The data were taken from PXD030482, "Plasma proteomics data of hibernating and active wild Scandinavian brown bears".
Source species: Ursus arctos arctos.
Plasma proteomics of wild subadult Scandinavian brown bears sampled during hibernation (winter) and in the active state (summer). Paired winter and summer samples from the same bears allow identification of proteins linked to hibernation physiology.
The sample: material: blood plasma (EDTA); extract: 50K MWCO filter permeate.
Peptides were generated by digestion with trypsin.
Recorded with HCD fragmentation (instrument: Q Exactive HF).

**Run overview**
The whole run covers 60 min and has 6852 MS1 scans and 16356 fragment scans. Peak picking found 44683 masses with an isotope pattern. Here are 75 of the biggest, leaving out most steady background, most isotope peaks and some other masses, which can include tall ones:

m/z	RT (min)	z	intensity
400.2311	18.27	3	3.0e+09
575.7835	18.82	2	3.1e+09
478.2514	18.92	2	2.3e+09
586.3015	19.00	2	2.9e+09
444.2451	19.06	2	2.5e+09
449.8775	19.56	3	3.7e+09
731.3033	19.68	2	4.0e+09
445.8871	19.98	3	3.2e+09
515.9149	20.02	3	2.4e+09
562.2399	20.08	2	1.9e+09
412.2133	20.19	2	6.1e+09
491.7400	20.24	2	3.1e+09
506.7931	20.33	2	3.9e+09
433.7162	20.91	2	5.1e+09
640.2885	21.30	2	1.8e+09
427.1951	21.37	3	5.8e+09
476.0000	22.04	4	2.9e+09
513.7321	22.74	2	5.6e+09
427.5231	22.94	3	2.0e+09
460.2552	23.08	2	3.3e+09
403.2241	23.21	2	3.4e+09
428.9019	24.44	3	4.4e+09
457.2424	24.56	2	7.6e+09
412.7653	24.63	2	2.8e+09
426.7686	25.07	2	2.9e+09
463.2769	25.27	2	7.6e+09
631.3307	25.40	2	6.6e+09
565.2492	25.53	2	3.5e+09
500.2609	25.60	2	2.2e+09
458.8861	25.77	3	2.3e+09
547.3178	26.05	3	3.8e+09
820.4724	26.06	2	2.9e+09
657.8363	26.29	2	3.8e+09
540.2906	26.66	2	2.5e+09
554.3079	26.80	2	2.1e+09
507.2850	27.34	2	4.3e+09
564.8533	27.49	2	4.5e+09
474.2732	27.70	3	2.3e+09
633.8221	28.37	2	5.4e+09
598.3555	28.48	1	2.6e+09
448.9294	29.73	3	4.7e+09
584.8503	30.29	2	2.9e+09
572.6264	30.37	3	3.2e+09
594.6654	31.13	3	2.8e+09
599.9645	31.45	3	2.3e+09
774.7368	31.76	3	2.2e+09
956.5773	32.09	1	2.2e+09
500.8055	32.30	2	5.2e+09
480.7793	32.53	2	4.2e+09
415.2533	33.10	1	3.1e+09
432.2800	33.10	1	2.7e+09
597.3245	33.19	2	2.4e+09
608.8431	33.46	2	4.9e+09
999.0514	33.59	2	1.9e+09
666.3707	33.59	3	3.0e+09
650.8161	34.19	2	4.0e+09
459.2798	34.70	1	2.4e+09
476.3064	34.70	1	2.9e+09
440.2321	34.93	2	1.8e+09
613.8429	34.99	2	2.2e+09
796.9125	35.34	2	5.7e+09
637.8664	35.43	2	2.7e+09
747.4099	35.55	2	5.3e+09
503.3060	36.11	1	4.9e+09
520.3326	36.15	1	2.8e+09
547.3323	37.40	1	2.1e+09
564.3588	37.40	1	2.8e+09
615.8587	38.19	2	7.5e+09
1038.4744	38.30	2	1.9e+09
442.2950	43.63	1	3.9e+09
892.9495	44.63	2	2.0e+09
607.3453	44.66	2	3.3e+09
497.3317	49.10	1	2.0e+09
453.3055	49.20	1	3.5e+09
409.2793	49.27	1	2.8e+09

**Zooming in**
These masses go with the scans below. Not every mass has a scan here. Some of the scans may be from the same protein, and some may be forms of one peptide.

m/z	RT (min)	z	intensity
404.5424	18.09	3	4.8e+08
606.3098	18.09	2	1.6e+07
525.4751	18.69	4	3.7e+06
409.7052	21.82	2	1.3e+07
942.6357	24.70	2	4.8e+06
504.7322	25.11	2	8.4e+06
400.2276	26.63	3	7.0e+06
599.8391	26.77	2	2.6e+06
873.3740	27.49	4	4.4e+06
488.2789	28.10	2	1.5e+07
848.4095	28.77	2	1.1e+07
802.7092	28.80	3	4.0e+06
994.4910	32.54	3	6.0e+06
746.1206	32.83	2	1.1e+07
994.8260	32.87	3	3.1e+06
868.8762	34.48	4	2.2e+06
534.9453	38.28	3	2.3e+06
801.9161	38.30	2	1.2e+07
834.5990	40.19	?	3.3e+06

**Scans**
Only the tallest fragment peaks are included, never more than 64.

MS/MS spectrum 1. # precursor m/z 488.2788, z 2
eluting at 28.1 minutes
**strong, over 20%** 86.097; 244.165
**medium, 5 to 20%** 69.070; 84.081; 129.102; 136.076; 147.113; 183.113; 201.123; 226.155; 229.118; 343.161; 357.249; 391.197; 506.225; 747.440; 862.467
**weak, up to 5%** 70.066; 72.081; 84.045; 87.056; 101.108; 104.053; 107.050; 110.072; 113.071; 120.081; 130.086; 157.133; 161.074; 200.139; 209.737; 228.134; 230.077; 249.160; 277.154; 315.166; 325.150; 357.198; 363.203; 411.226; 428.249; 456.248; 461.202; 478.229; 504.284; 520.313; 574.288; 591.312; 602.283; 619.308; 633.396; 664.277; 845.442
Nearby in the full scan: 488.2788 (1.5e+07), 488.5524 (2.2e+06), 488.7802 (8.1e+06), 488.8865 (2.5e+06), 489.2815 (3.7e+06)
Assignments:
147.113 → y1
244.165 → y2
357.249 → y3
520.313 → y4
633.396 → y5
747.440 → y6
862.467 → y7
229.118 → b2
343.161 → b3
456.248 → b4
619.308 → b5
129.102 → y1-H2O
130.086 → y1-NH3
226.155 → y2-H2O
845.442 → y7-NH3
325.150 → b3-H2O
602.283 → b5-NH3
201.123 → a2
315.166 → a3
428.249 → a4
591.312 → a5
200.139 → internal NL-CO
228.134 → internal NL
230.077 → internal DN
249.160 → internal LY-CO
277.154 → internal LY
391.197 → internal NLY
504.284 → internal NLYL
506.225 → internal DNLY
70.066 → imm. P
84.081 → imm. K-NH3
86.097 → imm. L/I
87.056 → imm. N
101.108 → imm. K
136.076 → imm. Y
Hits:
  IDNLYLPK: 99%

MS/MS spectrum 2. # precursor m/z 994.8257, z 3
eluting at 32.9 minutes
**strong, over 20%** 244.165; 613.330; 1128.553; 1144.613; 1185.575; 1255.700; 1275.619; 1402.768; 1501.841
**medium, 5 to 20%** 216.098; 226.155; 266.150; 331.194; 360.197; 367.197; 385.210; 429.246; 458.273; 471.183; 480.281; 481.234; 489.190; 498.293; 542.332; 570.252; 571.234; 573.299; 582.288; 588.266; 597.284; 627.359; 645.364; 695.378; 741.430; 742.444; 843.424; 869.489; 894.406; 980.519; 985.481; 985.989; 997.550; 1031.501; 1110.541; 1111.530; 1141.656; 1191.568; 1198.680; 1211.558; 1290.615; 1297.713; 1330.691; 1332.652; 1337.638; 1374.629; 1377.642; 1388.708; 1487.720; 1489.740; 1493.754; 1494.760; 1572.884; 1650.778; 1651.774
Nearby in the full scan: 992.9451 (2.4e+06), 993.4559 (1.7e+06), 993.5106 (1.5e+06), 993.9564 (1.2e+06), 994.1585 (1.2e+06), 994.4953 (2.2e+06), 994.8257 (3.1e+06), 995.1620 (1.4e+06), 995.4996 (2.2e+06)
Assignments:
244.165 → y2
331.194 → y3
613.330 → y6
741.430 → y7
869.489 → y8
997.550 → y9
1144.613 → y10
1330.691 → y11
1493.754 → y12
1211.558 → b12
1374.629 → b13
1487.720 → b14
1650.778 → b15
226.155 → y2-H2O
980.519 → y9-NH3
360.197 → b7-H2O 2+
597.284 → b12-H2O 2+
1494.760 → y12 isotope
1651.774 → b15 isotope
Hits:
  ASQSLLHSN(deam)GNTYLYWFQQKPGQSPK as its M+2 isotope: 65%
  ASQSLLHSNGN(deam)TYLYWFQQKPGQSPK as its M+2 isotope: 15%
  ASQ(deam)SLLHSNGNTYLYWFQQKPGQSPK as its M+2 isotope: 5%

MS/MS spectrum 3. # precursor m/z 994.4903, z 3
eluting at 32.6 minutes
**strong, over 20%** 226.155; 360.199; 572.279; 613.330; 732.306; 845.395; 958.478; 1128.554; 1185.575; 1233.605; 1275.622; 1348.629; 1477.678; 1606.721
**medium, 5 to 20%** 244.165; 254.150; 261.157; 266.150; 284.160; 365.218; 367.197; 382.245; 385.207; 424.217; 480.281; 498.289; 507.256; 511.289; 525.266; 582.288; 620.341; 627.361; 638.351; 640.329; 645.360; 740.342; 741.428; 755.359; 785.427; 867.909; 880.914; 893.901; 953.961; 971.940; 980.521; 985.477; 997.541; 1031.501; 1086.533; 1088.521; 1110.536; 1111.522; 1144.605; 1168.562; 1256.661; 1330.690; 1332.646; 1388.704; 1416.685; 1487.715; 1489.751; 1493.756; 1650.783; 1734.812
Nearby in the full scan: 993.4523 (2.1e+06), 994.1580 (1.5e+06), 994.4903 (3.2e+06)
Assignments:
244.165 → y2
613.330 → y6
741.428 → y7
997.541 → y9
1144.605 → y10
1330.690 → y11
1493.756 → y12
1487.715 → b14
1650.783 → b15
226.155 → y2-H2O
980.521 → y9-NH3
360.199 → b7-H2O 2+
1111.522 → b19-H2O 2+
Hits:
  ASQSLLHSN(deam)GNTYLYWFQQKPGQSPK as its M+1 isotope: 65%
  ASQSLLHSNGN(deam)TYLYWFQQKPGQSPK as its M+1 isotope: 20%
  ASQ(deam)SLLHSNGNTYLYWFQQKPGQSPK as its M+1 isotope: 5%

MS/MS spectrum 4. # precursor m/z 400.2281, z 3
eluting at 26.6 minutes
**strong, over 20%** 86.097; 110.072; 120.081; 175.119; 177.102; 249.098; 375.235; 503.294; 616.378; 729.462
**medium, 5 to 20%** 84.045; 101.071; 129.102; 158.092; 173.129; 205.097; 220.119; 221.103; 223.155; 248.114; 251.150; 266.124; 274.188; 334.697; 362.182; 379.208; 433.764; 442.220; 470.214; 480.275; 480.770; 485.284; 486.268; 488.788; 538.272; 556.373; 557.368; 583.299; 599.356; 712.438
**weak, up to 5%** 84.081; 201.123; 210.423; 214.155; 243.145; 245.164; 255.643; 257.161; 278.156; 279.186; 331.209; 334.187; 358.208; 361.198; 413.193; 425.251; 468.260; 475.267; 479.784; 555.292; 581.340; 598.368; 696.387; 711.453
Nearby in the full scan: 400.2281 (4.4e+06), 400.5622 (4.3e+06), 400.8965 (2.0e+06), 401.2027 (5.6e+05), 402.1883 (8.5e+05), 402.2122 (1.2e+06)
Assignments:
175.119 → y1
274.188 → y2
375.235 → y3
503.294 → y4
616.378 → y5
729.462 → y6
433.764 → y7 2+
205.097 → b2
470.214 → b4
583.299 → b5
696.387 → b6
158.092 → y1-NH3
257.161 → y2-NH3
358.208 → y3-NH3
485.284 → y4-H2O
486.268 → y4-NH3
243.145 → y4-H2O 2+
598.368 → y5-H2O
599.356 → y5-NH3
711.453 → y6-H2O
712.438 → y6-NH3
425.251 → y7-NH3 2+
488.788 → y8-H2O 2+
177.102 → a2
442.220 → a4
173.129 → internal TV-CO
201.123 → internal TV
223.155 → internal HL-CO
251.150 → internal HL
266.124 → internal QH
379.208 → internal QHL
413.193 → internal FQH
84.045 → imm. Q-NH3
86.097 → imm. L/I
101.071 → imm. Q
110.072 → imm. H
120.081 → imm. F
Hits:
  GFQHLLQTVR: 99%

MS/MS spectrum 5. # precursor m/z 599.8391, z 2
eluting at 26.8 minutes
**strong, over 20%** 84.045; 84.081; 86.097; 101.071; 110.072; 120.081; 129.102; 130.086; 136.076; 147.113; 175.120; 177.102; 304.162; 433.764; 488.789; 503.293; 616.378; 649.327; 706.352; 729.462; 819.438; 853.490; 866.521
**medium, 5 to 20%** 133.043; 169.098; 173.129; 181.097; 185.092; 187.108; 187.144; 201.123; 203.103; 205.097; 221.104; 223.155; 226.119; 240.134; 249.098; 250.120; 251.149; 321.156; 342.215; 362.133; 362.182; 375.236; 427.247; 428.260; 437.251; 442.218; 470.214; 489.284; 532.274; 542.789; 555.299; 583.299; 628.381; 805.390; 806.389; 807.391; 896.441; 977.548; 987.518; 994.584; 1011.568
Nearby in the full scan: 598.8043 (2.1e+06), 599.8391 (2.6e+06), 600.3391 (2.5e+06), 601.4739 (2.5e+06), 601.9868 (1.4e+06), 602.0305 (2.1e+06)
Same neutral mass as scan 4, in a different charge state and at about the same time. Shared peaks include scan 4's b4, b5, y1, y3, y4, y5, y6 and y7 2+.
Assignments:
175.120 → y1
375.236 → y3
503.293 → y4
616.378 → y5
729.462 → y6
866.521 → y7
433.764 → y7 2+
994.584 → y8
205.097 → b2
470.214 → b4
583.299 → b5
977.548 → y8-NH3
488.789 → y8-H2O 2+
489.284 → y8-NH3 2+
177.102 → a2
442.218 → a4
173.129 → internal TV-CO
201.123 → internal TV
223.155 → internal HL-CO
251.149 → internal HL
84.045 → imm. Q-NH3
86.097 → imm. L/I
101.071 → imm. Q
110.072 → imm. H
120.081 → imm. F
Hits:
  GFQHLLQTVR: 99%

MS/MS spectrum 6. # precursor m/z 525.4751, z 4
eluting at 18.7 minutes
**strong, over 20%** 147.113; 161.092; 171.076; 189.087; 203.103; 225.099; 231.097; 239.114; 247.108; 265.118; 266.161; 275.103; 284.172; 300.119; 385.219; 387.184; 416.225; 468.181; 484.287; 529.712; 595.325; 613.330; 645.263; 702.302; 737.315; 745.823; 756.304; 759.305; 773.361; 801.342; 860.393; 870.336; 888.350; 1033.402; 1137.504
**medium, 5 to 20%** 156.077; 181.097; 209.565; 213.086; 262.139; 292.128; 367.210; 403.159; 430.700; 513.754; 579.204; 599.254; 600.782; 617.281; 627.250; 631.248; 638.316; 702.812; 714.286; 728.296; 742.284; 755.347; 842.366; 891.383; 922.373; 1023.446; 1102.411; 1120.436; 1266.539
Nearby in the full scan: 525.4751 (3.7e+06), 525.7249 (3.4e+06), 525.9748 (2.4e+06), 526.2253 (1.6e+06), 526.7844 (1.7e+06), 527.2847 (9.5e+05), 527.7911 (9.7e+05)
Assignments:
147.113 → y1
284.172 → y2
385.219 → y3
484.287 → y4
613.330 → y5
773.361 → y6
387.184 → y6 2+
860.393 → y7
430.700 → y7 2+
1137.504 → y9
1266.539 → y10
702.302 → y11 2+
745.823 → y12 2+
891.383 → y14 2+
189.087 → b2
266.161 → y2-H2O
367.210 → y3-H2O
595.325 → y5-H2O
755.347 → y6-H2O
801.342 → y13-NH3 2+
171.076 → b2-H2O
300.119 → b3-H2O
529.712 → b9-H2O 2+
161.092 → a2
203.103 → internal TE-CO
213.086 → internal TE-H2O
225.099 → internal SH
231.097 → internal TE
239.114 → internal TH
292.128 → internal YQ
468.181 → internal SHEN
Hits:
  STEYQSHENYSC(cam)EVTHK: 99%

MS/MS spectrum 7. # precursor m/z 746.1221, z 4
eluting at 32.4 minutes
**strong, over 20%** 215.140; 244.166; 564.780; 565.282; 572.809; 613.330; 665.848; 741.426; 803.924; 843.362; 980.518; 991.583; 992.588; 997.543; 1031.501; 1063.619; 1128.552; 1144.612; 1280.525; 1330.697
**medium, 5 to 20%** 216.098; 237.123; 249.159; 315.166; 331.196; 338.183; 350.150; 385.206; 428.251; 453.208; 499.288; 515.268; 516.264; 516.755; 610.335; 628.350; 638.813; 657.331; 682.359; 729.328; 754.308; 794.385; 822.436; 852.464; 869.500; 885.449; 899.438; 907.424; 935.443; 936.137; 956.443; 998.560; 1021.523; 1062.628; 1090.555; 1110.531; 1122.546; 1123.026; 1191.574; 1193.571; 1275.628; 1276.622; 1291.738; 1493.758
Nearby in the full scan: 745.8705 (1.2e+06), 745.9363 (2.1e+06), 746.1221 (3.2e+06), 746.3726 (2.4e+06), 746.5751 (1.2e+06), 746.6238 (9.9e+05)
Assignments:
244.166 → y2
331.196 → y3
613.330 → y6
741.426 → y7
997.543 → y9
1144.612 → y10
572.809 → y10 2+
1330.697 → y11
665.848 → y11 2+
1493.758 → y12
803.924 → y13 2+
885.449 → y14 2+
1021.523 → y17 2+
1122.546 → y19 2+
794.385 → y20 3+
1110.531 → b11
852.464 → y8-NH3
980.518 → y9-NH3
657.331 → y11-NH3 2+
1193.571 → b12-H2O
338.183 → internal LHS
453.208 → internal LHSN(deam)
Hits:
  ASQSLLHSN(deam)GNTYLYWFQQKPGQSPK as its M+1 isotope: 80%
  ASQSLLHSNGN(deam)TYLYWFQQKPGQSPK as its M+1 isotope: 5%

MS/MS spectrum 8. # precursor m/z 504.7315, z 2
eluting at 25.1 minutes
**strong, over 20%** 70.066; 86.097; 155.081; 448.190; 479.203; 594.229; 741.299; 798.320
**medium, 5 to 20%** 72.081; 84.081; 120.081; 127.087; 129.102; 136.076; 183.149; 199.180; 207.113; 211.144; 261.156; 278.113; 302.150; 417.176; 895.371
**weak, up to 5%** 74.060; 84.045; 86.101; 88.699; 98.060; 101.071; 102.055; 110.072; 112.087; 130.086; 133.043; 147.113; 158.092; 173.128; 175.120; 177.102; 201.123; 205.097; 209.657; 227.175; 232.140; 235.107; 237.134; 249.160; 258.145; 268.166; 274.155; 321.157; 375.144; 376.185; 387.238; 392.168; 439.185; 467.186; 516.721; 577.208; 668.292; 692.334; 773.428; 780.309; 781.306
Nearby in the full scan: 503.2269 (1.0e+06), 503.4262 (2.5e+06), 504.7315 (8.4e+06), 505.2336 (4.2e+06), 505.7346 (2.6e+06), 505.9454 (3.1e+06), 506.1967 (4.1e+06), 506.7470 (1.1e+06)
Assignments:
175.120 → y1
232.140 → y2
392.168 → y3
479.203 → y4
594.229 → y5
741.299 → y6
798.320 → y7
895.371 → y8
448.190 → y8 2+
211.144 → b2
268.166 → b3
158.092 → y1-NH3
375.144 → y3-NH3
577.208 → y5-NH3
780.309 → y7-H2O
439.185 → y8-H2O 2+
183.149 → a2
127.087 → internal PG-CO
155.081 → internal PG
177.102 → internal GF-CO
205.097 → internal GF
302.150 → internal PGF
417.176 → internal PGFD
70.066 → imm. P
86.097 → imm. L/I
112.087 → imm. R-NH3
120.081 → imm. F
133.043 → imm. C(cam)
Hits:
  LPGFDSC(cam)GR: 99%

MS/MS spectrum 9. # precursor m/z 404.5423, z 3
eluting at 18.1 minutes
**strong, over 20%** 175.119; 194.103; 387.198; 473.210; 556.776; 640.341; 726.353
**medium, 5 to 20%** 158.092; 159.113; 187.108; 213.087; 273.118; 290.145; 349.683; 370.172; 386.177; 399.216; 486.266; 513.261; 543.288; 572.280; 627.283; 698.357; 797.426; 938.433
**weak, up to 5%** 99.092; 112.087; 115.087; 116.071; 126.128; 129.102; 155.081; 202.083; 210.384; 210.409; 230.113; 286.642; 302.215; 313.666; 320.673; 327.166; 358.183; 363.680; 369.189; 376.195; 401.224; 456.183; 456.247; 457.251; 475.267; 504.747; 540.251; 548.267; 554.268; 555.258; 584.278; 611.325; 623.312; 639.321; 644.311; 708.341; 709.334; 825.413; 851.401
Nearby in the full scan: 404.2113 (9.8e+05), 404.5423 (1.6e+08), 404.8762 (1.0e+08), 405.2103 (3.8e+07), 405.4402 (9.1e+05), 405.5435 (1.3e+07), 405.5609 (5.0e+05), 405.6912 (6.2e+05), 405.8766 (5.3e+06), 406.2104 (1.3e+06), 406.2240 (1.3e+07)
Assignments:
175.119 → y1
290.145 → y2
387.198 → y3
194.103 → y3 2+
486.266 → y4
543.288 → y5
640.341 → y6
320.673 → y6 2+
513.261 → y9 2+
556.776 → y10 2+
187.108 → b2
457.251 → b4
572.280 → b5
286.642 → b5 2+
726.353 → b7
363.680 → b7 2+
825.413 → b8
158.092 → y1-NH3
273.118 → y2-NH3
369.189 → y3-H2O
370.172 → y3-NH3
623.312 → y6-NH3
504.747 → y9-NH3 2+
548.267 → y10-NH3 2+
554.268 → b5-H2O
708.341 → b7-H2O
159.113 → a2
698.357 → a7
797.426 → a8
155.081 → internal PG
202.083 → internal SN
213.087 → internal DP
358.183 → internal SNR
386.177 → internal NRD
473.210 → internal SNRD
112.087 → imm. R-NH3
Hits:
  VSNRDPGVPDR: 99%

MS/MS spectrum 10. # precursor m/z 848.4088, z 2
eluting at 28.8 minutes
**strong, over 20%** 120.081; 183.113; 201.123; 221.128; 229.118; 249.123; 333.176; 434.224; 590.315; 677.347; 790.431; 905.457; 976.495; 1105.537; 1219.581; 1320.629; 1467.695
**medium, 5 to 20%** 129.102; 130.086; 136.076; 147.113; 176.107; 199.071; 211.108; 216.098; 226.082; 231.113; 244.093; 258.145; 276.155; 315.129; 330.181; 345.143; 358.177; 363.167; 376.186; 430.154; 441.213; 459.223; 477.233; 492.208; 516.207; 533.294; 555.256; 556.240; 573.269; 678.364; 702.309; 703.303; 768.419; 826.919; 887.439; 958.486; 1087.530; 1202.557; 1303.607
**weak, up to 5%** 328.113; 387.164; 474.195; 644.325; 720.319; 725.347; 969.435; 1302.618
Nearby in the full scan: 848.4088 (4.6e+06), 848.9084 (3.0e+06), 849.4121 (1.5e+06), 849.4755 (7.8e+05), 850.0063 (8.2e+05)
Assignments:
147.113 → y1
276.155 → y2
333.176 → y3
434.224 → y4
533.294 → y5
590.315 → y6
677.347 → y7
790.431 → y8
905.457 → y9
976.495 → y10
1105.537 → y11
1219.581 → y12
1320.629 → y13
1467.695 → y14
229.118 → b2
376.186 → b3
477.233 → b4
720.319 → b6
129.102 → y1-H2O
130.086 → y1-NH3
258.145 → y2-H2O
887.439 → y9-H2O
958.486 → y10-H2O
1087.530 → y11-H2O
1202.557 → y12-NH3
1302.618 → y13-H2O
1303.607 → y13-NH3
725.347 → y14-H2O 2+
211.108 → b2-H2O
358.177 → b3-H2O
459.223 → b4-H2O
573.269 → b5-H2O
702.309 → b6-H2O
201.123 → a2
216.098 → internal TN
221.128 → internal FT-CO
226.082 → internal NE-H2O
231.113 → internal FT-H2O
244.093 → internal NE
249.123 → internal FT
315.129 → internal NEA
345.143 → internal TNE
363.167 → internal FTN
430.154 → internal NEAD
492.208 → internal FTNE
120.081 → imm. F
Hits:
  EVFTNEADLSGVTGEK: 99%

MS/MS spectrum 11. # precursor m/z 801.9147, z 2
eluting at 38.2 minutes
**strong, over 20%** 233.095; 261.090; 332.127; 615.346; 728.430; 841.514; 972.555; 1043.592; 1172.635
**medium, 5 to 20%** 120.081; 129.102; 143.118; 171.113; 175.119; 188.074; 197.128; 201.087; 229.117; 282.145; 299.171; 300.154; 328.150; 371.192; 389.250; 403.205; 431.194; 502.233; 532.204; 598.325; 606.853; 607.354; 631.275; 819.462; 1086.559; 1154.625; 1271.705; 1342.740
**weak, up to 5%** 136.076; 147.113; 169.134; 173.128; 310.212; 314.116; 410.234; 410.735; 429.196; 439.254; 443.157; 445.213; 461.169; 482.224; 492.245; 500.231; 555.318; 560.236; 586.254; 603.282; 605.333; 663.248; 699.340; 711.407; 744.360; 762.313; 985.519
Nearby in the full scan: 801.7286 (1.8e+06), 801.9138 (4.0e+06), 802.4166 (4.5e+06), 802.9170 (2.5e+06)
Assignments:
175.119 → y1
389.250 → y3
615.346 → y5
728.430 → y6
841.514 → y7
972.555 → y8
1043.592 → y9
1172.635 → y10
1271.705 → y11
1342.740 → y12
261.090 → b2
332.127 → b3
431.194 → b4
560.236 → b5
631.275 → b6
762.313 → b7
598.325 → y5-NH3
711.407 → y6-NH3
1154.625 → y10-H2O
314.116 → b3-H2O
233.095 → a2
603.282 → a6
143.118 → internal AV-CO
171.113 → internal AV
201.087 → internal EA
229.117 → internal VE
282.145 → internal EAV-H2O
300.154 → internal EAV
328.150 → internal PET
371.192 → internal AVEA
429.196 → internal EAVE
445.213 → internal EAML
Hits:
  MEAVEAMLLPETLR: 99%

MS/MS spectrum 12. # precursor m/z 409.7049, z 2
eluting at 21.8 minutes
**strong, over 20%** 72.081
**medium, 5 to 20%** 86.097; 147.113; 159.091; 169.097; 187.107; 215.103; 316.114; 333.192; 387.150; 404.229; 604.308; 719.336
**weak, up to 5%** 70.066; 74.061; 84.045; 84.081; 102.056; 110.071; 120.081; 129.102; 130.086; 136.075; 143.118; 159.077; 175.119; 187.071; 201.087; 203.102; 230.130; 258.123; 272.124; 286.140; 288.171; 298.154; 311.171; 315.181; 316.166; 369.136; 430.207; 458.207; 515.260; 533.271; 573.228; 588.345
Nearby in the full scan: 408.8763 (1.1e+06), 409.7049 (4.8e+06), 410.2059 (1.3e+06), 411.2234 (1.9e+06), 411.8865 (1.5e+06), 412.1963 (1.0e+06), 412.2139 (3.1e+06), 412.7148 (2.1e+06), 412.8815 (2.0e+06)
Assignments:
147.113 → y1
333.192 → y2
404.229 → y3
533.271 → y4
604.308 → y5
719.336 → y6
215.103 → b2
286.140 → b3
129.102 → y1-H2O
130.086 → y1-NH3
315.181 → y2-H2O
316.166 → y2-NH3
515.260 → y4-H2O
187.107 → a2
159.077 → internal DA-CO
187.071 → internal DA
201.087 → internal AE
230.130 → internal AW-CO
258.123 → internal AW
272.124 → internal AEA
316.114 → internal DAE
387.150 → internal DAEA
458.207 → internal AEAW
72.081 → imm. V
84.045 → imm. E-H2O
84.081 → imm. K-NH3
102.056 → imm. E
159.091 → imm. W
Hits:
  VDAEAWK: 99%

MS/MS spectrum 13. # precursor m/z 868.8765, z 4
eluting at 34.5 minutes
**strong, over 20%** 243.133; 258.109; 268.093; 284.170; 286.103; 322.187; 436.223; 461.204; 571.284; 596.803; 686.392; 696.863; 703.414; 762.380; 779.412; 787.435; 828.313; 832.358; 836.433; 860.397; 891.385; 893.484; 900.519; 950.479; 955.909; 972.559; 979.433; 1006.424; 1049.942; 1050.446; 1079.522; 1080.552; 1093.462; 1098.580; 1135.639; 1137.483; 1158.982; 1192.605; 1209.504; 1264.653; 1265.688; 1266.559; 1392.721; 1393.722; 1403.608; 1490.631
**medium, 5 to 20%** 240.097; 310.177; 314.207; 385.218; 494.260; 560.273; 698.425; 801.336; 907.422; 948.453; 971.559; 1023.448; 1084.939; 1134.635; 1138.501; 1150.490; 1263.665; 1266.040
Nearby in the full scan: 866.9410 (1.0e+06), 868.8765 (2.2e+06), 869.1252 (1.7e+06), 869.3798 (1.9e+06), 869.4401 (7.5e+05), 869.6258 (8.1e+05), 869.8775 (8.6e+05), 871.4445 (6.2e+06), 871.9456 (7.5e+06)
Against scan 6, this peptide measures about 1373.61 Da heavier. Shared peaks include that scan's y2, y3, y7, y9, y10 and y14 2+.
Assignments:
284.170 → y2
385.218 → y3
860.397 → y7
1023.448 → y8
1137.483 → y9
1266.559 → y10
1403.608 → y11
1490.631 → y12
891.385 → y14 2+
955.909 → y15 2+
1006.424 → y16 2+
1049.942 → y17 2+
1093.462 → y18 2+
1158.982 → y19 2+
1209.504 → y20 2+
1266.040 → y21 2+
801.336 → y13-NH3 2+
1084.939 → y18-NH3 2+
286.103 → b3-H2O
1050.446 → y17 2+ isotope
Hits:
  DSTYSLSSTLTMSSTEYQSHENYSC(cam)EVTHK: 99%

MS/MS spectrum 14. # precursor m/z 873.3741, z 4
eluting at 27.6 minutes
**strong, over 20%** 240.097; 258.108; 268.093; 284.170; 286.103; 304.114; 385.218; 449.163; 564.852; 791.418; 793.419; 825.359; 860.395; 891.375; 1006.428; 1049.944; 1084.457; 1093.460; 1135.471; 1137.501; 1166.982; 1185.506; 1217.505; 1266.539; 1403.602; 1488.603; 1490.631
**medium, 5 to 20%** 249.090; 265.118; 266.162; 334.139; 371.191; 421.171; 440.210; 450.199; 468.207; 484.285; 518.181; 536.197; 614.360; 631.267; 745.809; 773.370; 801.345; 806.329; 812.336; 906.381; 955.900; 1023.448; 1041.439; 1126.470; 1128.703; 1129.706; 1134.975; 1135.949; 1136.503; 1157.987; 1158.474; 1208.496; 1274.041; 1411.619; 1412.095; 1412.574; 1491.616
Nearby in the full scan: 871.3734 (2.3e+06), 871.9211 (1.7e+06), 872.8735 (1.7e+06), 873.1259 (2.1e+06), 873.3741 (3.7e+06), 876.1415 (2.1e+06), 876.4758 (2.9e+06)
Assignments:
284.170 → y2
385.218 → y3
484.285 → y4
773.370 → y6
860.395 → y7
1023.448 → y8
1137.501 → y9
1266.539 → y10
1403.602 → y11
1490.631 → y12
745.809 → y12 2+
891.375 → y14 2+
955.900 → y15 2+
1006.428 → y16 2+
1049.944 → y17 2+
1093.460 → y18 2+
1166.982 → y19 2+
1217.505 → y20 2+
1274.041 → y21 2+
1411.619 → y24 2+
304.114 → b3
266.162 → y2-H2O
801.345 → y13-NH3 2+
1041.439 → y17-NH3 2+
1084.457 → y18-H2O 2+
1134.975 → y19-CH4SO 2+
1157.987 → y19-H2O 2+
1158.474 → y19-NH3 2+
1185.506 → y20-CH4SO 2+
1208.496 → y20-H2O 2+
286.103 → b3-H2O
449.163 → b4-H2O
536.197 → b5-H2O
249.090 → internal TM(ox)
265.118 → internal TY
421.171 → internal EYQ
1135.471 → y19-CH4SO 2+ isotope
Hits:
  DSTYSLSSTLTM(ox)SSTEYQSHENYSC(cam)EVTHK as its M+2 isotope: 99%

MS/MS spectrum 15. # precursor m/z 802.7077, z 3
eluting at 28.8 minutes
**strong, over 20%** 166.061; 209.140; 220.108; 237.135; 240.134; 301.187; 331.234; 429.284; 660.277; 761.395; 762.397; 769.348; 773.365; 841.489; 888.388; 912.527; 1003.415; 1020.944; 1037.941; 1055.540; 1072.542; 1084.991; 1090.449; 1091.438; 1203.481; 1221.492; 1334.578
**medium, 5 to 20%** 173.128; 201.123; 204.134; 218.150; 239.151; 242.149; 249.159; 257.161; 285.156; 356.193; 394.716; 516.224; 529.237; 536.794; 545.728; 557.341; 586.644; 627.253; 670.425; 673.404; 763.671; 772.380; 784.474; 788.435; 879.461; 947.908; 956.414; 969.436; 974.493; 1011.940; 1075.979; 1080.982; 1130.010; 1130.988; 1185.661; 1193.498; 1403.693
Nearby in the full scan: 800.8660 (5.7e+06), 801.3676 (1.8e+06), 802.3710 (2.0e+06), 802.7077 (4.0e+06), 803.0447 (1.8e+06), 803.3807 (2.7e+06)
Assignments:
204.134 → y2
301.187 → y3
429.284 → y4
557.341 → y5
670.425 → y6
784.474 → y7
841.489 → y8
912.527 → y9
1072.542 → y10
1403.693 → y13
529.237 → b4
660.277 → b5
773.365 → b6
888.388 → b7
1003.415 → b8
1090.449 → b9
545.728 → b9 2+
1221.492 → b10
1334.578 → b11
1055.540 → y10-NH3
1203.481 → b10-H2O
249.159 → a2
1193.498 → a10
242.149 → internal LQ
257.161 → internal QK
285.156 → internal GNL
356.193 → internal NLQ
Hits:
  LYDHMIDDSMIC(cam)AGNLQKPGK: 90%

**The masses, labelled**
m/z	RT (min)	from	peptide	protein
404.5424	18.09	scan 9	VSNRDPGVPDR	Ig-like domain-containing protein (A0A452TS12)
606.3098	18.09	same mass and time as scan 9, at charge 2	VSNRDPGVPDR	Ig-like domain-containing protein (A0A452TS12)
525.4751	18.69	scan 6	STEYQSHENYSC(cam)EVTHK	Ig-like domain-containing protein (A0A452TS12)
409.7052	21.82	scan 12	VDAEAWK	Ig-like domain-containing protein (A0A452QNL4)
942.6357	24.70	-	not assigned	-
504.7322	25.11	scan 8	LPGFDSC(cam)GR	HABP2
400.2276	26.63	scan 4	GFQHLLQTVR	SERPINA3
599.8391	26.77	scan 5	GFQHLLQTVR	SERPINA3
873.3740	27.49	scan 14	DSTYSLSSTLTM(ox)SSTEYQSHENYSC(cam)EVTHK as its M+2 isotope	Ig-like domain-containing protein (A0A452TS12)
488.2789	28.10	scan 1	IDNLYLPK	SERPINA3
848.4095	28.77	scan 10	EVFTNEADLSGVTGEK	SERPINA3
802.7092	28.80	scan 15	LYDHMIDDSMIC(cam)AGNLQKPGK	HABP2
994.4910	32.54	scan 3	ASQSLLHSN(deam)GNTYLYWFQQKPGQSPK as its M+1 isotope (uncertain)	a variant or close relative of Ig-like domain-containing protein (A0A452TS12)
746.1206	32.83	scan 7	ASQSLLHSN(deam)GNTYLYWFQQKPGQSPK as its M+1 isotope (uncertain)	a variant or close relative of Ig-like domain-containing protein (A0A452TS12)
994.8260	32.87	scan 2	ASQSLLHSN(deam)GNTYLYWFQQKPGQSPK as its M+2 isotope (uncertain)	a variant or close relative of Ig-like domain-containing protein (A0A452TS12)
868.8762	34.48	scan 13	DSTYSLSSTLTMSSTEYQSHENYSC(cam)EVTHK	Ig-like domain-containing protein (A0A452TS12)
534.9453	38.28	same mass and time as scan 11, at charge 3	MEAVEAMLLPETLR	SERPINA3
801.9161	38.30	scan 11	MEAVEAMLLPETLR	SERPINA3
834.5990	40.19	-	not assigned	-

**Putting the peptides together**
- Scans 1, 4, 5, 10 and 11: 4 peptides of Alpha-1-antichymotrypsin isoform X1 (SERPINA3, A0A384CNB1, Ursus maritimus). These scans cover residues 187-196, 353-366, 377-384 and 404-419 of its 492 residues.
- Scans 2, 3, 6, 7, 9, 13 and 14: 4 peptides of Ig-like domain-containing protein (A0A452TS12, Ursus maritimus) or of its close relatives.
- Scans 8 and 15: 2 peptides of Factor VII-activating protease (HABP2, A0A452QTS9, Ursus americanus). These scans cover residues 291-299 and 478-498 of its 556 residues.